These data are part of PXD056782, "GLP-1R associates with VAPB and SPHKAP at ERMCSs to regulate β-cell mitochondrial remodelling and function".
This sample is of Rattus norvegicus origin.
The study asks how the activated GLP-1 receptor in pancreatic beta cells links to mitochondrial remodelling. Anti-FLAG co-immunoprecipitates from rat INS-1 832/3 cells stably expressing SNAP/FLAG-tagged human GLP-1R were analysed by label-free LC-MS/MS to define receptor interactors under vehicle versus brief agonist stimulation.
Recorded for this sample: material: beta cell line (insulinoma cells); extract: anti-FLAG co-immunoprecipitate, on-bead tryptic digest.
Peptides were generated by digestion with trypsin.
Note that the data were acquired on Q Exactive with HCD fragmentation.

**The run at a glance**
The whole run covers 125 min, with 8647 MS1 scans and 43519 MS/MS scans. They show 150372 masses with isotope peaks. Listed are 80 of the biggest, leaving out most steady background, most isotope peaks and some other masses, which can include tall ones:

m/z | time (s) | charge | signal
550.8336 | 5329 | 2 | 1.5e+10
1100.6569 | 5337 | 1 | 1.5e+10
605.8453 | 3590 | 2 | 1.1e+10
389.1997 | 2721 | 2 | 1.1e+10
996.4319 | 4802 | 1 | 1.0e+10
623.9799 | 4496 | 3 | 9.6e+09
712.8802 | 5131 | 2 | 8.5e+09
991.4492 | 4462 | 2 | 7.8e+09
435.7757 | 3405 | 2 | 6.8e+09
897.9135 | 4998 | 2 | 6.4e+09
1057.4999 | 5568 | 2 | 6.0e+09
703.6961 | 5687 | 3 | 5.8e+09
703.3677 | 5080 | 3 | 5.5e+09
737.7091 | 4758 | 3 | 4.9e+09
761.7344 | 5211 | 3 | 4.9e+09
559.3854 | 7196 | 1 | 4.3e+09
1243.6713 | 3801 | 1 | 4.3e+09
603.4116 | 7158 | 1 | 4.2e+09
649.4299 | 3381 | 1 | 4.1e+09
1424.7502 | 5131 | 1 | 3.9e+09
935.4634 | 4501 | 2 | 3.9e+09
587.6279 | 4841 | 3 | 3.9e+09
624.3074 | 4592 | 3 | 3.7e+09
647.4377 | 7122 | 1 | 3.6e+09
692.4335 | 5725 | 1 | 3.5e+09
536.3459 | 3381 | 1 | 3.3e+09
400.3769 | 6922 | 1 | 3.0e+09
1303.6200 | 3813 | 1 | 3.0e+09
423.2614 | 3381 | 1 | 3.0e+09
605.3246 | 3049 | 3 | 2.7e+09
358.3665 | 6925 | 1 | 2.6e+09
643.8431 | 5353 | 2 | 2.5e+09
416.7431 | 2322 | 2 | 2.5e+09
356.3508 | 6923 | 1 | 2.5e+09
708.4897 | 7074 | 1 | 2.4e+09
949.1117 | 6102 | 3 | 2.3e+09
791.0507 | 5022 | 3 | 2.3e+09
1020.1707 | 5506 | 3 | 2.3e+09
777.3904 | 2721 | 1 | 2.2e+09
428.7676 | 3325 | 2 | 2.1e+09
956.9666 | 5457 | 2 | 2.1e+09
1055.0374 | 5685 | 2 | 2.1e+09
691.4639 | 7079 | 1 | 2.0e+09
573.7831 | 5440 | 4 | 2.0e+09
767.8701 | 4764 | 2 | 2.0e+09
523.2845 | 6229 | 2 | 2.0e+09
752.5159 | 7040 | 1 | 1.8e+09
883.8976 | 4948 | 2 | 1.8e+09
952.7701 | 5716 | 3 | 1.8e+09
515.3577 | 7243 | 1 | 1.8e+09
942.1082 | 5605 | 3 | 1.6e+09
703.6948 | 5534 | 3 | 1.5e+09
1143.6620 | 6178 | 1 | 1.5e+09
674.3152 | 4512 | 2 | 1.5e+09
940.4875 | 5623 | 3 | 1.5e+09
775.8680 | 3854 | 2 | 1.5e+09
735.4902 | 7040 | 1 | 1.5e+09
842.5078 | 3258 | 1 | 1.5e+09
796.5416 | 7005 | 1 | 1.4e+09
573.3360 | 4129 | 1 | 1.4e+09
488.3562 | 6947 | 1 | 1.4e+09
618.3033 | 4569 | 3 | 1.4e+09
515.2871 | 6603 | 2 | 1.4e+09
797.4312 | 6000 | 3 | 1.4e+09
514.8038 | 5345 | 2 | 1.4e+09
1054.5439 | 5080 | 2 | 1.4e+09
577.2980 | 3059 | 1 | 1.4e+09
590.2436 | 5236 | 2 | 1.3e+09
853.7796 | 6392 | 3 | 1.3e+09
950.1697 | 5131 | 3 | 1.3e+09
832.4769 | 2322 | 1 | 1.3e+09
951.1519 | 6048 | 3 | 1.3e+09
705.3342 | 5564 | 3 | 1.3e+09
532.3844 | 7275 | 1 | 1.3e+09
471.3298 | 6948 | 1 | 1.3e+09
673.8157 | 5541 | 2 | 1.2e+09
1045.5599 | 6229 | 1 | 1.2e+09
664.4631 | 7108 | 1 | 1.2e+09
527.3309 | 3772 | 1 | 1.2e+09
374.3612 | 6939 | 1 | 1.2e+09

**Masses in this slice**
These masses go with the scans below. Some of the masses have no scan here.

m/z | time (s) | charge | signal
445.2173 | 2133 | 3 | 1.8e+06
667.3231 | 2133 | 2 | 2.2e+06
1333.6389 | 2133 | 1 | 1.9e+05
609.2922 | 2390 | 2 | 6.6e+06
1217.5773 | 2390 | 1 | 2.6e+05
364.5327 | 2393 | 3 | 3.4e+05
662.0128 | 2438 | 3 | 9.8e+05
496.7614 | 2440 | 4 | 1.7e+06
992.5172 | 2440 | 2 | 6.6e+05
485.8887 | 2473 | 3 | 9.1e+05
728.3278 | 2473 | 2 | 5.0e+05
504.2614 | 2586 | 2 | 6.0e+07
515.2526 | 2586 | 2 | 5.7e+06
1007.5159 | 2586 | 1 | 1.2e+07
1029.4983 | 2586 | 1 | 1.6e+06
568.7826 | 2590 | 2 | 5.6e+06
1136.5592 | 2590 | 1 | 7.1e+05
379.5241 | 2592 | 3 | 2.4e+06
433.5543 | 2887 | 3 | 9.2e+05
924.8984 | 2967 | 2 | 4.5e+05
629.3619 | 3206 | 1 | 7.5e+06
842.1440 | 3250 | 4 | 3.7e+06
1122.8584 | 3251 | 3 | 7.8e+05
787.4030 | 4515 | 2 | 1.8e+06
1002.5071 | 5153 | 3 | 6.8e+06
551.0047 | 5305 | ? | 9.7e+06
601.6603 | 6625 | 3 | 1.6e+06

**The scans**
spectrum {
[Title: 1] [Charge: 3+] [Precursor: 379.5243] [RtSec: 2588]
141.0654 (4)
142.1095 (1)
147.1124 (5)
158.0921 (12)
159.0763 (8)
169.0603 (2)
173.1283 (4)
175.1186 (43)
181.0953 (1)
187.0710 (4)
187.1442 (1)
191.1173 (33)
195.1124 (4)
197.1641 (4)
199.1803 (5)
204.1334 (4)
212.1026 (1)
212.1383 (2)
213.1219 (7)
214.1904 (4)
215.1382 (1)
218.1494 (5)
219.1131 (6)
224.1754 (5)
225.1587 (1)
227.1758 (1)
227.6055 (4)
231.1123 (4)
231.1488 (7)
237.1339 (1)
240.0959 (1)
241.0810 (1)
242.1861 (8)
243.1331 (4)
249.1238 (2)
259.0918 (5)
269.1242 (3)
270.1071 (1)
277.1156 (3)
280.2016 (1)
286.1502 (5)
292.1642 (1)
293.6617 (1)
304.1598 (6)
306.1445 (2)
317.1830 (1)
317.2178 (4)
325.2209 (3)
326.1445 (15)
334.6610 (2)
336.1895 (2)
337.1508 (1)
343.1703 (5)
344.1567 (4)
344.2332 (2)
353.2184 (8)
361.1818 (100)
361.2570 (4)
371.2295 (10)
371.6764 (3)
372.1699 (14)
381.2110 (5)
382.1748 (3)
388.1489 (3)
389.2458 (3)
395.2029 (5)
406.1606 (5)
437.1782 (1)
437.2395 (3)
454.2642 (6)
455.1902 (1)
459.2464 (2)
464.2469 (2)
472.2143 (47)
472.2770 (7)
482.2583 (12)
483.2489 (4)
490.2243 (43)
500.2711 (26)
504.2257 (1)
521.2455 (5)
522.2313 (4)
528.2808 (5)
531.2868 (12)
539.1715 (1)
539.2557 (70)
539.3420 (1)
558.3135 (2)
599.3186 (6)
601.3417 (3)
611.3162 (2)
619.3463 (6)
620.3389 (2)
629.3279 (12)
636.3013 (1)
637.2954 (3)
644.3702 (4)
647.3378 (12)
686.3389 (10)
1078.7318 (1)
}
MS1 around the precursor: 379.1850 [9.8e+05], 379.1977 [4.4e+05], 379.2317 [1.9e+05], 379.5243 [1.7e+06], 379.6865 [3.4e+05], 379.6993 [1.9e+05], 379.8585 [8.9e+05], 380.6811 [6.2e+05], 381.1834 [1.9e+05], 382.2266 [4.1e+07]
Matched peaks: 158.0921 = y1-NH3, 159.0763 = int. EG-CO, 169.0603 = int. EG-H2O, 175.1186 = y1, 181.0953 = y3 2+, 187.0710 = int. EG, 214.1904 = a2, 215.1382 = int. LE-CO, 224.1754 = b2-H2O, 225.1587 = b2-NH3, 241.0810 = int. EE-H2O, 242.1861 = b2, 243.1331 = int. LE, 249.1238 = int. EF-CO, 259.0918 = int. EE, 277.1156 = int. EF, 286.1502 = y2-H2O, 304.1598 = y2, 343.1703 = y3-H2O, 344.1567 = y3-NH3, 353.2184 = b3-H2O, 361.1818 = y3, 371.2295 = b3, 388.1489 = int. EEF-H2O, 406.1606 = int. EEF, 472.2143 = y4-H2O, 472.2770 = a4, 482.2583 = b4-H2O, 483.2489 = b4-NH3, 490.2243 = y4, 500.2711 = b4, 619.3463 = a5, 629.3279 = b5-H2O, 637.2954 = y5, 647.3378 = b5
Peptide call: KLEEFEGER, very strong

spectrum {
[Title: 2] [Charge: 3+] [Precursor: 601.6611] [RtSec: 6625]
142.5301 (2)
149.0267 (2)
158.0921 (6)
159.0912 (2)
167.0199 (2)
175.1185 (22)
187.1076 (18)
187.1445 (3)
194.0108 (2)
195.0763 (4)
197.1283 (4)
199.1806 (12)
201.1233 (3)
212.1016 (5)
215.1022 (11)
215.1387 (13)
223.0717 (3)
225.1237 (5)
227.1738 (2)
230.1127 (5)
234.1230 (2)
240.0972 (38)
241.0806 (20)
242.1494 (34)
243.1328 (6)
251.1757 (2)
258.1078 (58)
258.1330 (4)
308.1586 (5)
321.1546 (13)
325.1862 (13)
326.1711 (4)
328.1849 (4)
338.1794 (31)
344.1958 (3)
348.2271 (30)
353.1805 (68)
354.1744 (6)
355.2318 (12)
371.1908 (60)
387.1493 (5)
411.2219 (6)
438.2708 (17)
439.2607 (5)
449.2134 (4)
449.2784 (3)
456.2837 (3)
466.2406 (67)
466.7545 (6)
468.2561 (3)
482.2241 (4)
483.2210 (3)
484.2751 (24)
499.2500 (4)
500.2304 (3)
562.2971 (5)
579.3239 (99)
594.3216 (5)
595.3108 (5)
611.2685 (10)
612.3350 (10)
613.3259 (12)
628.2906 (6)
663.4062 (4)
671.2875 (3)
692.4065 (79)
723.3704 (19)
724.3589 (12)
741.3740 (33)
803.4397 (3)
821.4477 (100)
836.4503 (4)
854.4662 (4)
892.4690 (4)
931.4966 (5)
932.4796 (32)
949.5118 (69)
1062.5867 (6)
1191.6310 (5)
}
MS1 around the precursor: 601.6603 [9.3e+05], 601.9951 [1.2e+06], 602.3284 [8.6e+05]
Matched peaks: 158.0921 = y1-NH3, 175.1185 = y1, 199.1806 = int. LI-CO, 215.1387 = int. EL-CO, 225.1237 = int. EL-H2O, 227.1738 = int. LI, 230.1127 = a2, 240.0972 = b2-H2O, 241.0806 = b2-NH3, 242.1494 = int. QL, 243.1328 = int. EL, 258.1078 = b2, 321.1546 = y2-NH3, 338.1794 = y2, 353.1805 = b3-H2O, 355.2318 = int. QLI, 371.1908 = b3, 449.2134 = y3-NH3, 456.2837 = a4, 466.2406 = y3, 484.2751 = b4, 499.2500 = int. QELQ, 500.2304 = int. ELQE, 562.2971 = y4-NH3, 579.3239 = y4, 594.3216 = b5-H2O, 595.3108 = b5-NH3, 612.3350 = b5, 692.4065 = y5, 723.3704 = b6-H2O, 741.3740 = b6, 803.4397 = y6-H2O, 821.4477 = y6, 836.4503 = b7-H2O, 854.4662 = b7, 931.4966 = y7-H2O, 932.4796 = y7-NH3, 949.5118 = y7, 1062.5867 = y8, 1191.6310 = y9
Peptide call: EQLIQELQELLQYR, very strong

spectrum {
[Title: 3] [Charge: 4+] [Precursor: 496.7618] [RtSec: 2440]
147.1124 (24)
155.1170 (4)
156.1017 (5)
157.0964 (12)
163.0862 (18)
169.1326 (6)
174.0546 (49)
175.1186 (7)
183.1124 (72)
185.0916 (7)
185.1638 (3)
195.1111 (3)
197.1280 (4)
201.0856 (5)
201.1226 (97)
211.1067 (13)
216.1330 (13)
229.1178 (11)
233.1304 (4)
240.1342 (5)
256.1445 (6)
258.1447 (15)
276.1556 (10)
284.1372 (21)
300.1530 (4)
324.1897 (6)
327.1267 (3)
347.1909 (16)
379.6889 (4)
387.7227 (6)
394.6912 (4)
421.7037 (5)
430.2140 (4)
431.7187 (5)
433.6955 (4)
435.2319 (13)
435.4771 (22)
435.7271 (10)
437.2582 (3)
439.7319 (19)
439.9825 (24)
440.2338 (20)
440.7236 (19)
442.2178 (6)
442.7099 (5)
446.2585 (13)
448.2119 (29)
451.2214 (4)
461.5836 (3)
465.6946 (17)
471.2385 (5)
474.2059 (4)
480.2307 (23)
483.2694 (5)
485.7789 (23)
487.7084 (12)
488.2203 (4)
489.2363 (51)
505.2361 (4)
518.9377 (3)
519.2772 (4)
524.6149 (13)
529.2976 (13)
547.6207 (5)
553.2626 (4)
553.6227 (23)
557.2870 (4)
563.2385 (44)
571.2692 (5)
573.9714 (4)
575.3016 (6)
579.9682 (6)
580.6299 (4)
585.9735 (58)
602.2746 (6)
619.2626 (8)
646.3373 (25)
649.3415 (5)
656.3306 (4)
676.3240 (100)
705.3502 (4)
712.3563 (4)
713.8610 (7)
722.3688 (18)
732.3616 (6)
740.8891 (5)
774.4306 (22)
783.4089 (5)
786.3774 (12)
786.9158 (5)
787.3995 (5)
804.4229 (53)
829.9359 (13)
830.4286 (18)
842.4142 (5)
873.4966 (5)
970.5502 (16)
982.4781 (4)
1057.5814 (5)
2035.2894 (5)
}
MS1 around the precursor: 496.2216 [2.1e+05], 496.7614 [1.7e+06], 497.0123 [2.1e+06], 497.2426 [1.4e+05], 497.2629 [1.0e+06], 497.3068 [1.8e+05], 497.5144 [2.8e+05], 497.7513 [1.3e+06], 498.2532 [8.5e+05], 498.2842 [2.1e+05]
Matched peaks: 147.1124 = y1, 201.1226 = a2, 211.1067 = b2-H2O, 229.1178 = b2, 258.1447 = y2-H2O, 276.1556 = y2, 300.1530 = int. AEV, 324.1897 = y9 3+, 347.1909 = y3, 387.7227 = y7 2+, 437.2582 = y8 2+, 439.7319 = y16 4+, 439.9825 = y16 4+ isotope, 440.2338 = y16 4+ 2nd isotope, 446.2585 = y4, 485.7789 = y9 2+, 524.6149 = y14 3+, 529.2976 = y10 2+, 553.6227 = y15 3+, 557.2870 = y5-H2O, 571.2692 = int. PSKEE, 575.3016 = y5, 585.9735 = y16 3+, 646.3373 = y6, 649.3415 = y12-NH3 2+, 713.8610 = y13-NH3 2+, 722.3688 = y13 2+, 774.4306 = y7, 829.9359 = y15 2+, 873.4966 = y8, 970.5502 = y9, 1057.5814 = y10
Peptide call: EVPSKEEQSPVKAEVAEK, very strong

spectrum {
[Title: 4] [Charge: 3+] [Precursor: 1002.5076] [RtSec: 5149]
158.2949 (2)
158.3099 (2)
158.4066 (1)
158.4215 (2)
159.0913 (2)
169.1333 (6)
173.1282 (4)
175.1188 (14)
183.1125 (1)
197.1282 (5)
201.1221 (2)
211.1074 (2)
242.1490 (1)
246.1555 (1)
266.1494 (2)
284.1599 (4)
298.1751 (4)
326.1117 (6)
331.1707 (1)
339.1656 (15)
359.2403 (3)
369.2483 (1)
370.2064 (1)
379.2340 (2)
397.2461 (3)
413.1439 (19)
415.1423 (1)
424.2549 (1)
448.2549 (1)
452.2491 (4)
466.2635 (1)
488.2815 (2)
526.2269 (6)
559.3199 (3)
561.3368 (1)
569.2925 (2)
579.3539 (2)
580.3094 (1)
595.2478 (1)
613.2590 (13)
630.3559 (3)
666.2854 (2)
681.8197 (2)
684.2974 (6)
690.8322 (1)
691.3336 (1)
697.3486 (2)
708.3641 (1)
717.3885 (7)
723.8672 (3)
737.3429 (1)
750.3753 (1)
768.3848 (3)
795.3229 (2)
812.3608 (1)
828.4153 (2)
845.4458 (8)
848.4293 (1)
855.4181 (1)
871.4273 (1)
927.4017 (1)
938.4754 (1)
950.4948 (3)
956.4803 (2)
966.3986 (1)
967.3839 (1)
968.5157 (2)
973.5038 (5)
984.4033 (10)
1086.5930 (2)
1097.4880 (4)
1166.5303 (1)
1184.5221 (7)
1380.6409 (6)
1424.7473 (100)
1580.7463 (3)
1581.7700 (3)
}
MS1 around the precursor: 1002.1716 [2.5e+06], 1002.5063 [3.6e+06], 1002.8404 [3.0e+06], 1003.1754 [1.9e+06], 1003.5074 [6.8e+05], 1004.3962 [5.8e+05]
Matched peaks: nothing assigned
Peptide call: unidentified

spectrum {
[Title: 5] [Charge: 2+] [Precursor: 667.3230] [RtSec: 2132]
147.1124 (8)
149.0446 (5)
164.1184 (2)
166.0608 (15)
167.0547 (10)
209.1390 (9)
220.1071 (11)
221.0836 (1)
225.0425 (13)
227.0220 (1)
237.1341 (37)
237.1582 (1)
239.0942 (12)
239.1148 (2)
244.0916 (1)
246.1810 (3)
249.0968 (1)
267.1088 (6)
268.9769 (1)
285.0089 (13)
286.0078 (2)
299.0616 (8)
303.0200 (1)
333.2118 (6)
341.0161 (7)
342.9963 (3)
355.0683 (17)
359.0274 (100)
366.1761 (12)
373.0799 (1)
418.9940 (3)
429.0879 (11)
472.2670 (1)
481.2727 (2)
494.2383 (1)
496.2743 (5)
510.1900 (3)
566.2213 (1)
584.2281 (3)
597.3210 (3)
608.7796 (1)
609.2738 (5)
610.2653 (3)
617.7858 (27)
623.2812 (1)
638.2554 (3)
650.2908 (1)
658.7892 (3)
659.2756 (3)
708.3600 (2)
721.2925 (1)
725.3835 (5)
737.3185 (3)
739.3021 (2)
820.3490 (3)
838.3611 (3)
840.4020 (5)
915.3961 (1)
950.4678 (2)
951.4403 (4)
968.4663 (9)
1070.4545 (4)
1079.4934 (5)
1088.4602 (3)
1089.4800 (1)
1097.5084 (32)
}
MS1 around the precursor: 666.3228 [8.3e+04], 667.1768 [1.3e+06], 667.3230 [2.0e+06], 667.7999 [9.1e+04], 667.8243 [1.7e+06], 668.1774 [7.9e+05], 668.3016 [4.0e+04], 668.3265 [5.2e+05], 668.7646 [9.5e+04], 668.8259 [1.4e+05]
Matched peaks: 147.1124 = y1, 209.1390 = a2, 237.1341 = b2, 239.1148 = int. HE-CO, 244.0916 = int. QD, 246.1810 = y2, 249.0968 = int. HE-H2O, 267.1088 = int. HE, 333.2118 = y3, 366.1761 = b3, 494.2383 = b4, 496.2743 = y4, 510.1900 = int. HEQD, 597.3210 = y5, 608.7796 = y10-H2O 2+, 617.7858 = y10 2+, 708.3600 = y6-NH3, 725.3835 = y6, 737.3185 = b6, 820.3490 = b7-H2O, 838.3611 = b7, 840.4020 = y7, 951.4403 = y8-NH3, 968.4663 = y8, 1070.4545 = b9-H2O, 1079.4934 = y9-H2O, 1088.4602 = b9, 1097.5084 = y9
Peptide call: VHEQDQTYSVK, very strong

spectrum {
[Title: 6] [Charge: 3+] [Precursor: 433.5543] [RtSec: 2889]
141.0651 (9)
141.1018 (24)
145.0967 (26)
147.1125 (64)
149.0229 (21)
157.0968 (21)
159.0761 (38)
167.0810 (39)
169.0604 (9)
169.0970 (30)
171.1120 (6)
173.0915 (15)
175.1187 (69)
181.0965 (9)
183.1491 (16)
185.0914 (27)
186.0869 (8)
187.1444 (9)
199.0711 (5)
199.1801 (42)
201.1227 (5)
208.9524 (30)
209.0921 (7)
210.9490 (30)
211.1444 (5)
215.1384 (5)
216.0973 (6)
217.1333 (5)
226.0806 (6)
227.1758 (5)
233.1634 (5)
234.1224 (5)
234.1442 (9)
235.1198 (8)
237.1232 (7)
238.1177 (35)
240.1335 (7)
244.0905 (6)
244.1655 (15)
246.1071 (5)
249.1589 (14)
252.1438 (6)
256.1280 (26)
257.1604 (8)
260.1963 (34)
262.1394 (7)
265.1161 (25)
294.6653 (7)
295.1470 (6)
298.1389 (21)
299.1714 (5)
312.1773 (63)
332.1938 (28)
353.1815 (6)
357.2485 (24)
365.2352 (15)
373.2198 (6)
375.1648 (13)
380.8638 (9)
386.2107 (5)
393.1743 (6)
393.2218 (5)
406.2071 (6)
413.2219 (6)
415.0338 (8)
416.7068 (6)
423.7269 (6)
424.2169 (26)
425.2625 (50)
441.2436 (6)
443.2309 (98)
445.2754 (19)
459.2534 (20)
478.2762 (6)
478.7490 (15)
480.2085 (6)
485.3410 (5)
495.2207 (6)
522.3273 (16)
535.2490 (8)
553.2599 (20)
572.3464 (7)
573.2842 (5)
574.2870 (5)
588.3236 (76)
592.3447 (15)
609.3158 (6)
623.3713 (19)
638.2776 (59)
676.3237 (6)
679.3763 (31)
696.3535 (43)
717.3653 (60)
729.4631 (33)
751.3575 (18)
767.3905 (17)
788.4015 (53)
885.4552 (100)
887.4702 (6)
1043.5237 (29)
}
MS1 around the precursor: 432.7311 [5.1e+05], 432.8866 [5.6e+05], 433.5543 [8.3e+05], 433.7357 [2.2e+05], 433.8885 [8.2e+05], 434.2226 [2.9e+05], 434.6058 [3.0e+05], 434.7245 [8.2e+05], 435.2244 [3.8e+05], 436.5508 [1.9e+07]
Matched peaks: 141.0651 = b2-H2O, 159.0761 = b2, 175.1187 = y1, 238.1177 = b3-H2O, 240.1335 = int. APA, 256.1280 = b3, 294.6653 = y4 2+, 295.1470 = y2-NH3, 298.1389 = int. PAE, 312.1773 = y2, 353.1815 = int. PSAP, 380.8638 = y10 3+, 424.2169 = int. PSAPA, 425.2625 = y3, 443.2309 = y7 2+, 478.7490 = y8 2+, 553.2599 = int. PSAPAE, 574.2870 = int. PAEYI, 588.3236 = y4, 717.3653 = y5, 788.4015 = y6, 885.4552 = y7, 1043.5237 = y9
Peptide call: SAPSAPAEYIHR, very strong

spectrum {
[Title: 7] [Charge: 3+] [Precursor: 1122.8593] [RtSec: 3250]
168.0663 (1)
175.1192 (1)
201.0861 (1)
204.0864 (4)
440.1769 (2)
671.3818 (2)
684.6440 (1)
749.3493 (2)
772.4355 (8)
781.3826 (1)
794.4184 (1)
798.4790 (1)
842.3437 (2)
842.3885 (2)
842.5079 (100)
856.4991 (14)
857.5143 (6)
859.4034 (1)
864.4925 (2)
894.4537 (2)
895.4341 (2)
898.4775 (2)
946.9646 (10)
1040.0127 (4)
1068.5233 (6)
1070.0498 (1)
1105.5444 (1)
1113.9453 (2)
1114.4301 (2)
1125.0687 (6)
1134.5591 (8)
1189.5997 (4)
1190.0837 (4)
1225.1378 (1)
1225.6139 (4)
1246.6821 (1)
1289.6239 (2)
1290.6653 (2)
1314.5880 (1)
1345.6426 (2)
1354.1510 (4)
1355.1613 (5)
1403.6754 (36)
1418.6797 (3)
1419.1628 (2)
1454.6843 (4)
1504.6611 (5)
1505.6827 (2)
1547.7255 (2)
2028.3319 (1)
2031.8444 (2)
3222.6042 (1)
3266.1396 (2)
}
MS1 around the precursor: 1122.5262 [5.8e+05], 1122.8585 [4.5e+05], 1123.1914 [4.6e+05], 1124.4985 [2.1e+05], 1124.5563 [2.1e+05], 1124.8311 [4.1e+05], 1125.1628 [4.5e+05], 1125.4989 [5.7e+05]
Matched peaks: 201.0861 = b2, 440.1769 = b5-H2O, 671.3818 = y6, 946.9646 = y19 2+, 1040.0127 = y21 2+, 1068.5233 = y22 2+, 1125.0687 = y23 2+, 1189.5997 = y24 2+, 1289.6239 = y26 2+, 1345.6426 = y27-NH3 2+, 1354.1510 = y27 2+, 1418.6797 = y28 2+
Peptide call: EAAGEAEEEAELGSVPGGERPAGEGQGEPSSRPK at M+2, strong

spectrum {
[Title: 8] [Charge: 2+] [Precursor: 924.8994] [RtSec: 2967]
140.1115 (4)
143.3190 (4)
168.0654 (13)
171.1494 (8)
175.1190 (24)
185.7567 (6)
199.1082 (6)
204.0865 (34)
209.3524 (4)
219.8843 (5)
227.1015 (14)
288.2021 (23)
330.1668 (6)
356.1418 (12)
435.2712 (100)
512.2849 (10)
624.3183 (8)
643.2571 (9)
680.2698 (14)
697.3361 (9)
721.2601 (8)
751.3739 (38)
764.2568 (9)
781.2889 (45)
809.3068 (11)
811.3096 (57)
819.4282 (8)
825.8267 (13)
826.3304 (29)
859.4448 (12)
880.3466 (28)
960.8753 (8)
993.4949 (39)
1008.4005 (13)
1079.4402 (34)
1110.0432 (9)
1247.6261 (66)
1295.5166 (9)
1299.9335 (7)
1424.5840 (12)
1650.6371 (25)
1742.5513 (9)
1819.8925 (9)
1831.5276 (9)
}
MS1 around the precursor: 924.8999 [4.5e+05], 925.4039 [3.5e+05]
Matched peaks: 171.1494 = a2, 175.1190 = y1, 356.1418 = int. PEE, 643.2571 = int. PEESEA, 680.2698 = y6, 809.3068 = y7, 825.8267 = y15 2+, 880.3466 = y8, 1008.4005 = y9, 1079.4402 = y10, 1295.5166 = y12, 1424.5840 = y13, 1650.6371 = y15
Peptide call: VVPEESEAQAEGCSEER, very strong

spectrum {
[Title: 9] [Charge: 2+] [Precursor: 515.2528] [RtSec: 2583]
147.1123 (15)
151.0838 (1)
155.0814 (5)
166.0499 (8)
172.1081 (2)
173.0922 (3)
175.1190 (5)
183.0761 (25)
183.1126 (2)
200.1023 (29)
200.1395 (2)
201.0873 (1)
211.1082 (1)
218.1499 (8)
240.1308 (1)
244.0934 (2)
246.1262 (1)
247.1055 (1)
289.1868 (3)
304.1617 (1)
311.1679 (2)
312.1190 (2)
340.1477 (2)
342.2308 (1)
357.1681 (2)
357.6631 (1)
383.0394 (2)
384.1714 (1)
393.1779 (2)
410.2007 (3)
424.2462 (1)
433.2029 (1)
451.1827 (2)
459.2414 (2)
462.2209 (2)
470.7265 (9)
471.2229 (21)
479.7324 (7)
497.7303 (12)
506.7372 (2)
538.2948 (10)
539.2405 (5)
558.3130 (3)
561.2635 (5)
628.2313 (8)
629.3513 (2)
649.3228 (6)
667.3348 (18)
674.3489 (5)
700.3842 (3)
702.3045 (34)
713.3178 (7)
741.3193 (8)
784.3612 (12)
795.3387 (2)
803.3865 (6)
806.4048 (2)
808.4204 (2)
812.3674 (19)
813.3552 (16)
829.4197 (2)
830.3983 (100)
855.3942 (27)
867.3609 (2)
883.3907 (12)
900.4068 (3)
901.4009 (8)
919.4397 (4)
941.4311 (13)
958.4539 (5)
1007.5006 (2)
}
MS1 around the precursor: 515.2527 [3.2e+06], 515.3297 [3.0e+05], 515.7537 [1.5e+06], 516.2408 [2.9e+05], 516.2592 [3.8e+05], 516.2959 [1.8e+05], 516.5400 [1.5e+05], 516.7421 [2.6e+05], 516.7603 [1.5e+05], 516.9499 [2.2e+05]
Matched peaks: 147.1123 = y1, 172.1081 = a2, 183.0761 = b2-NH3, 200.1023 = b2, 200.1395 = y2-H2O, 218.1499 = y2, 289.1868 = y3, 470.7265 = y8-H2O 2+, 471.2229 = y8-NH3 2+, 479.7324 = y8 2+, 506.7372 = precursor-NH3 2+, 628.2313 = b5, 649.3228 = y6-H2O, 667.3348 = y6, 713.3178 = a6, 741.3193 = b6, 830.3983 = y7, 855.3942 = a8, 883.3907 = b8, 941.4311 = y8-NH3, 958.4539 = y8
Peptide call: AQYENIAAK with a sodium ion in place of a proton (+21.982 Da) (unlocalised), strong

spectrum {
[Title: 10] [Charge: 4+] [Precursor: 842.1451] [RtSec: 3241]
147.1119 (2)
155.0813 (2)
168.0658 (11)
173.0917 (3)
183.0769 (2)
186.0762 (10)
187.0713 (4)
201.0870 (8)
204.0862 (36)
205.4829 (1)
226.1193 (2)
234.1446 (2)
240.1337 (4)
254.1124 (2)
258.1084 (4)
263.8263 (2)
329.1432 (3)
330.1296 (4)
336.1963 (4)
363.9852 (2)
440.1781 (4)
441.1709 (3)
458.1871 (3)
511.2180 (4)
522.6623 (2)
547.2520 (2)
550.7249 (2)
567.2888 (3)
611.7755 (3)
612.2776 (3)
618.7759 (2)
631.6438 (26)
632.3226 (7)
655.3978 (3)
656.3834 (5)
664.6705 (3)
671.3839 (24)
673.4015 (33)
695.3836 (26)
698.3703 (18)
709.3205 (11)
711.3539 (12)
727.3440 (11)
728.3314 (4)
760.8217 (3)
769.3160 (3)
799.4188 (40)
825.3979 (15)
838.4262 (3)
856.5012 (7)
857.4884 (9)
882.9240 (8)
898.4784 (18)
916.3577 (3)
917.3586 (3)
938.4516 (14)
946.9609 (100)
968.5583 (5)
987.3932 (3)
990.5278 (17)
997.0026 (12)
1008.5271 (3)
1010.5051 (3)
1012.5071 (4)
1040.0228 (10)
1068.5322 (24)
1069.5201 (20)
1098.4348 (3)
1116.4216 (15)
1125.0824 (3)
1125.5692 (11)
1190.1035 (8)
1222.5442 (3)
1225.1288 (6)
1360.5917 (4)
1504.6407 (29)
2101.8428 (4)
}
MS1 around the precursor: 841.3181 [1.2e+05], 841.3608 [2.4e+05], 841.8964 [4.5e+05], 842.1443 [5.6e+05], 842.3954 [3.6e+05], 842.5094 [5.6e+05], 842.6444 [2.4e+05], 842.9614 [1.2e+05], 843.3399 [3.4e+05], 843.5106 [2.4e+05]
Matched peaks: 147.1119 = y1, 173.0917 = a2, 183.0769 = b2-H2O, 201.0870 = b2, 226.1193 = int. PAG, 254.1124 = b3-H2O, 258.1084 = int. AGE, 329.1432 = b4, 330.1296 = int. EAE, 336.1963 = y6 2+, 440.1781 = b5-H2O, 458.1871 = b5, 511.2180 = b6-H2O, 631.6438 = y19 3+, 664.6705 = y20 3+, 671.3839 = y6, 916.3577 = b9, 917.3586 = b9 isotope, 938.4516 = y19-NH3 2+, 946.9609 = y19 2+, 987.3932 = b10, 1040.0228 = y21 2+, 1068.5322 = y22 2+, 1098.4348 = b11-H2O, 1116.4216 = b11, 1125.0824 = y23 2+, 1225.1288 = y25 2+
Peptide call: EAAGEAEEEAELGSVPGGERPAGEGQGEPSSRPK at M+1, strong

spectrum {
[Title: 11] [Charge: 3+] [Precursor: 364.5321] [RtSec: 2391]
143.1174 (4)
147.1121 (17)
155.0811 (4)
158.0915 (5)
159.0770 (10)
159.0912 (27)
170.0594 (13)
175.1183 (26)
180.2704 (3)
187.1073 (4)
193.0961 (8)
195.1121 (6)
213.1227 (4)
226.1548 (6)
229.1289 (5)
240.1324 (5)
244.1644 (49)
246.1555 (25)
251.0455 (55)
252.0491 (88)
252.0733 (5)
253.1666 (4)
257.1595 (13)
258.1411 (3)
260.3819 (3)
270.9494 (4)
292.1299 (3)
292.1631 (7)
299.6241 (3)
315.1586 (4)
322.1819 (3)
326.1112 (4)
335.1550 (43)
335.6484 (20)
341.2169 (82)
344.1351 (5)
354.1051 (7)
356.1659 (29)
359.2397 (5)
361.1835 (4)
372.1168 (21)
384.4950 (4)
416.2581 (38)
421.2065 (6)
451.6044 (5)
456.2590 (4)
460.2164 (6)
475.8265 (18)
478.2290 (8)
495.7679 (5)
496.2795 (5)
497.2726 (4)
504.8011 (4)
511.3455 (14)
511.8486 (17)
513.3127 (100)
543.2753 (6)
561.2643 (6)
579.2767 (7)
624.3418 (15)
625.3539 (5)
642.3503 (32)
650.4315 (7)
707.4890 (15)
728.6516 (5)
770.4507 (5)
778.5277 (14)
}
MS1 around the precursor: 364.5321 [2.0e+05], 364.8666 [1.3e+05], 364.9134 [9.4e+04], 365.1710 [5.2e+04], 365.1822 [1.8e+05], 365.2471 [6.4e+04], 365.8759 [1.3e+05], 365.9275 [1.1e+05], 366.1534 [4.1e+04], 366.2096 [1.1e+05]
Matched peaks: 158.0915 = y1-NH3, 159.0770 = b2, 175.1183 = y1, 229.1289 = y2-NH3, 246.1555 = y2, 257.1595 = y5 2+, 359.2397 = y3, 416.2581 = y4, 421.2065 = int. YKE, 478.2290 = int. GYKE, 495.7679 = y9 2+, 496.2795 = y5-NH3, 513.3127 = y5, 561.2643 = b5-H2O, 579.2767 = b5, 624.3418 = y6-H2O, 642.3503 = y6, 770.4507 = y7
Peptide call: TGYKEPGIAR, very strong

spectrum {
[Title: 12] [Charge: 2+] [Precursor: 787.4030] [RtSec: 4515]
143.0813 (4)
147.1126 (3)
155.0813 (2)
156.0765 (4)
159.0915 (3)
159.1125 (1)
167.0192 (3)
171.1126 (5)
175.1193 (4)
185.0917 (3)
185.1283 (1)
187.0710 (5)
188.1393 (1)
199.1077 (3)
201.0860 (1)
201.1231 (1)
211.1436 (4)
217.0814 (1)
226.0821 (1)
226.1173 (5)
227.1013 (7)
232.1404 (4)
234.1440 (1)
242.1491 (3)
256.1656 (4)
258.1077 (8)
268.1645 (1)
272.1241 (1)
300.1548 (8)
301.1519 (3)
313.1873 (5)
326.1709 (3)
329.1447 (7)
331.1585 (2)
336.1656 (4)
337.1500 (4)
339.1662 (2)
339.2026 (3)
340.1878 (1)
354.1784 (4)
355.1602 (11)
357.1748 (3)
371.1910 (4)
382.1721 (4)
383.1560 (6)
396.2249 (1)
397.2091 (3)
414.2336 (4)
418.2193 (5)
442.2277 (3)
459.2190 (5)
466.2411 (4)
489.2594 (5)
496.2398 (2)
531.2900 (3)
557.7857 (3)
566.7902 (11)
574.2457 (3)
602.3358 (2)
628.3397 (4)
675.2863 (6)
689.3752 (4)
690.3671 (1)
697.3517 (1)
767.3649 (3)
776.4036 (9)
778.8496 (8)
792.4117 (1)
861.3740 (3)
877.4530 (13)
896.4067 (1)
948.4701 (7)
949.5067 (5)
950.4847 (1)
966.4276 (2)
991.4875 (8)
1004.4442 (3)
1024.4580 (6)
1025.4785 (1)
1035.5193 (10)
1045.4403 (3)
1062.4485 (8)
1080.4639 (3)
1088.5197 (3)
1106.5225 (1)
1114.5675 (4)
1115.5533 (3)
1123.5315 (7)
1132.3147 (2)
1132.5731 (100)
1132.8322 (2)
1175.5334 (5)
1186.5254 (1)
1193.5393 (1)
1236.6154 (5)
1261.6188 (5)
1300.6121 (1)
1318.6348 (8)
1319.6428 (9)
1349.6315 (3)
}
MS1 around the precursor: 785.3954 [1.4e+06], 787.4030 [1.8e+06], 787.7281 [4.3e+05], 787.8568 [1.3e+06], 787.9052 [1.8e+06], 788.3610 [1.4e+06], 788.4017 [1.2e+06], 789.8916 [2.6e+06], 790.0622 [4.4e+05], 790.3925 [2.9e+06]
Matched peaks: 143.0813 = b2, 159.0915 = W immonium, 171.1126 = int. LG, 175.1193 = y1, 185.0917 = int. PS, 185.1283 = int. AL, 187.0710 = int. GE, 199.1077 = int. EP-CO, 201.1231 = int. SL, 227.1013 = int. EP, 232.1404 = y2, 242.1491 = int. ALG, 256.1656 = b3, 300.1548 = int. LGE, 313.1873 = b4, 357.1748 = int. PSAT, 371.1910 = int. ALGE, 397.2091 = int. LGEP, 414.2336 = a5, 418.2193 = y3, 442.2277 = b5, 489.2594 = y4, 557.7857 = y11-H2O 2+, 566.7902 = y11 2+, 602.3358 = y5, 689.3752 = y6, 697.3517 = b8, 776.4036 = y7, 877.4530 = y8, 1035.5193 = y10, 1114.5675 = y11-H2O, 1115.5533 = y11-NH3, 1132.5731 = y11, 1261.6188 = y12, 1318.6348 = y13, 1319.6428 = y13 isotope
Peptide call: AALGEPSATSSLAWGR, very strong

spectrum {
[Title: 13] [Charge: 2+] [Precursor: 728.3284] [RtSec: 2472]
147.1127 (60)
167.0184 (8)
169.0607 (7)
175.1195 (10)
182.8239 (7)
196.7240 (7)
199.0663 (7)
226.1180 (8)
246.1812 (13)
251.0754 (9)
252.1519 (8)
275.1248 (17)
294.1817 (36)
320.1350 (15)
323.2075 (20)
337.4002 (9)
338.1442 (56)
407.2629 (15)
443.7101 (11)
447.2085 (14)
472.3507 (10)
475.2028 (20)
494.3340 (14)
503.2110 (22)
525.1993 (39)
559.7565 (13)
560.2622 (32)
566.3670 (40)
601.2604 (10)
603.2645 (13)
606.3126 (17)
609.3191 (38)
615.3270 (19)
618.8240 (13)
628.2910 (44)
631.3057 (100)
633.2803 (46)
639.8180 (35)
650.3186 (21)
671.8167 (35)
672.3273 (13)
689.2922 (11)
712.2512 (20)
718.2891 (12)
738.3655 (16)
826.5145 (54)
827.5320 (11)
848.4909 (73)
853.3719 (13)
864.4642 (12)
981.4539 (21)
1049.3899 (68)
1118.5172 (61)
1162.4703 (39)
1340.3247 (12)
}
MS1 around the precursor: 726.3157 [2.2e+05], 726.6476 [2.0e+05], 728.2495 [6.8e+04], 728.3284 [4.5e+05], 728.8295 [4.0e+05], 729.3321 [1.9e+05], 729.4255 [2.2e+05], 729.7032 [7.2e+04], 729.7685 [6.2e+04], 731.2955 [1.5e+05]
Matched peaks: 147.1127 = y1, 294.1817 = y2, 320.1350 = b3-H2O, 338.1442 = b3, 407.2629 = y3, 447.2085 = a4, 475.2028 = b4, 525.1993 = b9 2+, 559.7565 = y9 2+, 603.2645 = b5, 628.2910 = y10 2+, 718.2891 = b6, 738.3655 = y6, 981.4539 = y8, 1049.3899 = b9, 1118.5172 = y9, 1162.4703 = b10
Peptide call: AEHHQDSEDLFK, very strong

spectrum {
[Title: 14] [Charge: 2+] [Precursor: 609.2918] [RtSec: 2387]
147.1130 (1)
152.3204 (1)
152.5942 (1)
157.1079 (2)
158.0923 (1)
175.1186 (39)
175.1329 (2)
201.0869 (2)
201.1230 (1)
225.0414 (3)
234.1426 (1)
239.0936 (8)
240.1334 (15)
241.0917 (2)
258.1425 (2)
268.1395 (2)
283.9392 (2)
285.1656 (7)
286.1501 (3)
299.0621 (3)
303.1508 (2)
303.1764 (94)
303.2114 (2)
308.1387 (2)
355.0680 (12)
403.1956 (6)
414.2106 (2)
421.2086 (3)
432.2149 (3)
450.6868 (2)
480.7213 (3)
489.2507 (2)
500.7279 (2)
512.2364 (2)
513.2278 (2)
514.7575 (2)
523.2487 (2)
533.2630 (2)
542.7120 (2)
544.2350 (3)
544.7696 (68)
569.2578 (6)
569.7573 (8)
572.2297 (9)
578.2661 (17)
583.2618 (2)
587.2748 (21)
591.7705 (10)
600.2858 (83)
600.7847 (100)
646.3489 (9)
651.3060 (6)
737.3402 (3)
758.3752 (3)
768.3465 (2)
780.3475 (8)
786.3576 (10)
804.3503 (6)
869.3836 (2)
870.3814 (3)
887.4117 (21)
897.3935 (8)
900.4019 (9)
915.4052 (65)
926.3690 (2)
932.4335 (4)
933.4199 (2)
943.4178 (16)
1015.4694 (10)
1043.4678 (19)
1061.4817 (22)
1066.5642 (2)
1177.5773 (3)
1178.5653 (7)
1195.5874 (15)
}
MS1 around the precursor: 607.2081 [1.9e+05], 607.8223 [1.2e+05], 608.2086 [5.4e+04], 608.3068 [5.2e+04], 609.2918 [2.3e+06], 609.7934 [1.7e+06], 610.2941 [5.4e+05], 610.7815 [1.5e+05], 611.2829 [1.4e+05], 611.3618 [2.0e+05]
Matched peaks: 157.1079 = y1-H2O, 158.0923 = y1-NH3, 175.1186 = y1, 240.1334 = b2-H2O, 258.1425 = b2, 285.1656 = y2-H2O, 286.1501 = y2-NH3, 303.1764 = y2, 403.1956 = b3-H2O, 414.2106 = y3-H2O, 421.2086 = b3, 432.2149 = y3, 480.7213 = y7 2+, 513.2278 = b8-H2O 2+, 533.2630 = y4, 544.2350 = a4, 544.7696 = y8 2+, 572.2297 = b4, 600.2858 = precursor-H2O 2+, 600.7847 = precursor-NH3 2+, 646.3489 = y5, 768.3465 = b6-H2O, 780.3475 = y6-NH3, 786.3576 = b6, 887.4117 = a7, 897.3935 = b7-H2O, 915.4052 = b7, 943.4178 = y7-NH3, 1015.4694 = a8, 1043.4678 = b8
Peptide call: EKYEITEQR, carrying a sodium ion in place of a proton (+21.982 Da) at an undetermined site, strong

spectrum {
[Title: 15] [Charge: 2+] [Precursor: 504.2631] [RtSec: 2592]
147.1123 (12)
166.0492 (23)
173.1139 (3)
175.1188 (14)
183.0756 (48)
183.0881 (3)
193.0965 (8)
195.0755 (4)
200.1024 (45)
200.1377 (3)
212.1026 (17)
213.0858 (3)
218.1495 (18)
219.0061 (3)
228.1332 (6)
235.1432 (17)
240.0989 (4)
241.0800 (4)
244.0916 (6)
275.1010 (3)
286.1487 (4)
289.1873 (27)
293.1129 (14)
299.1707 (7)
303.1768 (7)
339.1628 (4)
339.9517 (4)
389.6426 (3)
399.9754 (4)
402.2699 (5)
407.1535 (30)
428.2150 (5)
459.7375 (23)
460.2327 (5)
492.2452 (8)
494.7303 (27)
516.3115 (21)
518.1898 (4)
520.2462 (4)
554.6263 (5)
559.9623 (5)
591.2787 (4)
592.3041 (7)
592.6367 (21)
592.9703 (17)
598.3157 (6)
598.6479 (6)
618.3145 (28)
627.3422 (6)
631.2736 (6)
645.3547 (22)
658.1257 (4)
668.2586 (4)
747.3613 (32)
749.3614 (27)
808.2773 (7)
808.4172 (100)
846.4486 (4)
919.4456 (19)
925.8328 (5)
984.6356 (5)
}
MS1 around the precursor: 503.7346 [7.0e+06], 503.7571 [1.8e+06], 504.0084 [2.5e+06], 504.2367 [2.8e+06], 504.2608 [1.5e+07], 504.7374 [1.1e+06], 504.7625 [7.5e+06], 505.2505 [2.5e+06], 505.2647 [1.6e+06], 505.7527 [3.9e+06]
Relative to scan 9, the neutral mass is about 21.98 Da lighter. The peaks in common include scan 9's b2, y1, y2 and y3. Shifted by that mass: scan 9's y6 to 645.3547, y7 to 808.4172.
Matched peaks: 147.1123 = y1, 183.0756 = b2-NH3, 200.1024 = b2, 200.1377 = y2-H2O, 218.1495 = y2, 228.1332 = int. NI, 244.0916 = int. EN, 275.1010 = int. YE-H2O, 289.1873 = y3, 293.1129 = int. YE, 299.1707 = int. NIA, 402.2699 = y4, 407.1535 = int. YEN, 428.2150 = int. ENIA, 459.7375 = y8-H2O 2+, 460.2327 = y8-NH3 2+, 516.3115 = y5, 627.3422 = y6-H2O, 645.3547 = y6, 808.4172 = y7, 919.4456 = y8-NH3
Peptide call: AQYENIAAK, very strong

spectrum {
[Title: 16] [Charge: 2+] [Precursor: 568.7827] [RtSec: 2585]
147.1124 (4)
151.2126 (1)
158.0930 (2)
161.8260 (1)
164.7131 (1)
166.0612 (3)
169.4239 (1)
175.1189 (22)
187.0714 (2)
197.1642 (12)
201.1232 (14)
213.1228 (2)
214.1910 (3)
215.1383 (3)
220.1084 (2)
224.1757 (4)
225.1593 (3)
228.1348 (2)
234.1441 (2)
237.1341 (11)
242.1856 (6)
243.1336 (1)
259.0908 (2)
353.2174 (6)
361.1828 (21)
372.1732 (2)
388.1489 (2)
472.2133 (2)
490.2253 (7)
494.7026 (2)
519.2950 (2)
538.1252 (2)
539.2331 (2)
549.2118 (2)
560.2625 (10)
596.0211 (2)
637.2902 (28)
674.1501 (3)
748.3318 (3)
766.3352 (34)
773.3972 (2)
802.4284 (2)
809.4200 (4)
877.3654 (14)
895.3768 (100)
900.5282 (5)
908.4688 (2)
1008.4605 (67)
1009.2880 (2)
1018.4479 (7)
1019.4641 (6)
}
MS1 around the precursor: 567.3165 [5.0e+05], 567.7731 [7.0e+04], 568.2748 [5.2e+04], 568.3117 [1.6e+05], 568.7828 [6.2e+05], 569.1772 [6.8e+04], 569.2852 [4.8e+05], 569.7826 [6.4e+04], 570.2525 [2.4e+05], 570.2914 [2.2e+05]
Same neutral mass as scan 1, at another charge and at about the same time. Recurring here: scan 1's b2, y1, y3, y4 and y5.
Matched peaks: 158.0930 = y1-NH3, 175.1189 = y1, 187.0714 = int. EG, 214.1910 = a2, 215.1383 = int. LE-CO, 224.1757 = b2-H2O, 225.1593 = b2-NH3, 242.1856 = b2, 243.1336 = int. LE, 259.0908 = int. EE, 353.2174 = b3-H2O, 361.1828 = y3, 372.1732 = int. LEE, 472.2133 = y4-H2O, 490.2253 = y4, 560.2625 = precursor-NH3 2+, 637.2902 = y5, 766.3352 = y6, 877.3654 = y7-H2O, 895.3768 = y7, 1008.4605 = y8
Peptide call: KLEEFEGER, very strong

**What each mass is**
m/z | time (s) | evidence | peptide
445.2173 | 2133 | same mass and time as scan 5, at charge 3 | VHEQDQTYSVK
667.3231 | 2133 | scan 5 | VHEQDQTYSVK
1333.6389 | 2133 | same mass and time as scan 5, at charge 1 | VHEQDQTYSVK
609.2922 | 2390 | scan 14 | EKYEITEQR, carrying a sodium ion in place of a proton (+21.982 Da) at an undetermined site
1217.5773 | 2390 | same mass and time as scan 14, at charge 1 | EKYEITEQR + a sodium ion in place of a proton (+21.982 Da) (site open)
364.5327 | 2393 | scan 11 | TGYKEPGIAR
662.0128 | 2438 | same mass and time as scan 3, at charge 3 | EVPSKEEQSPVKAEVAEK
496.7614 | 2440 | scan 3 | EVPSKEEQSPVKAEVAEK
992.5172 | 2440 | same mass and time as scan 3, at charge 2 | EVPSKEEQSPVKAEVAEK
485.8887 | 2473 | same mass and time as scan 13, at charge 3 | AEHHQDSEDLFK
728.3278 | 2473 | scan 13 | AEHHQDSEDLFK
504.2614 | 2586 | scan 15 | AQYENIAAK
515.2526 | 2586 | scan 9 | AQYENIAAK and a sodium ion in place of a proton (+21.982 Da), position not fixed by the fragments
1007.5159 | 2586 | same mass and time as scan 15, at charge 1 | AQYENIAAK
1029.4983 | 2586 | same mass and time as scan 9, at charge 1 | AQYENIAAK, carrying a sodium ion in place of a proton (+21.982 Da) at an undetermined site
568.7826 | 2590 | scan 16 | KLEEFEGER
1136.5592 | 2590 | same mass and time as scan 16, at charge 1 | KLEEFEGER
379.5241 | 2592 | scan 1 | KLEEFEGER
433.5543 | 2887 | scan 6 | SAPSAPAEYIHR
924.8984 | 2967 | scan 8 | VVPEESEAQAEGCSEER
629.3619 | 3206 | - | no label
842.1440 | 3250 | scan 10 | EAAGEAEEEAELGSVPGGERPAGEGQGEPSSRPK at M+1
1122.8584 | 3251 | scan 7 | EAAGEAEEEAELGSVPGGERPAGEGQGEPSSRPK at M+2
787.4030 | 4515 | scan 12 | AALGEPSATSSLAWGR
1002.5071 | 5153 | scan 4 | no label
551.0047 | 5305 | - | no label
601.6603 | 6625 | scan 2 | EQLIQELQELLQYR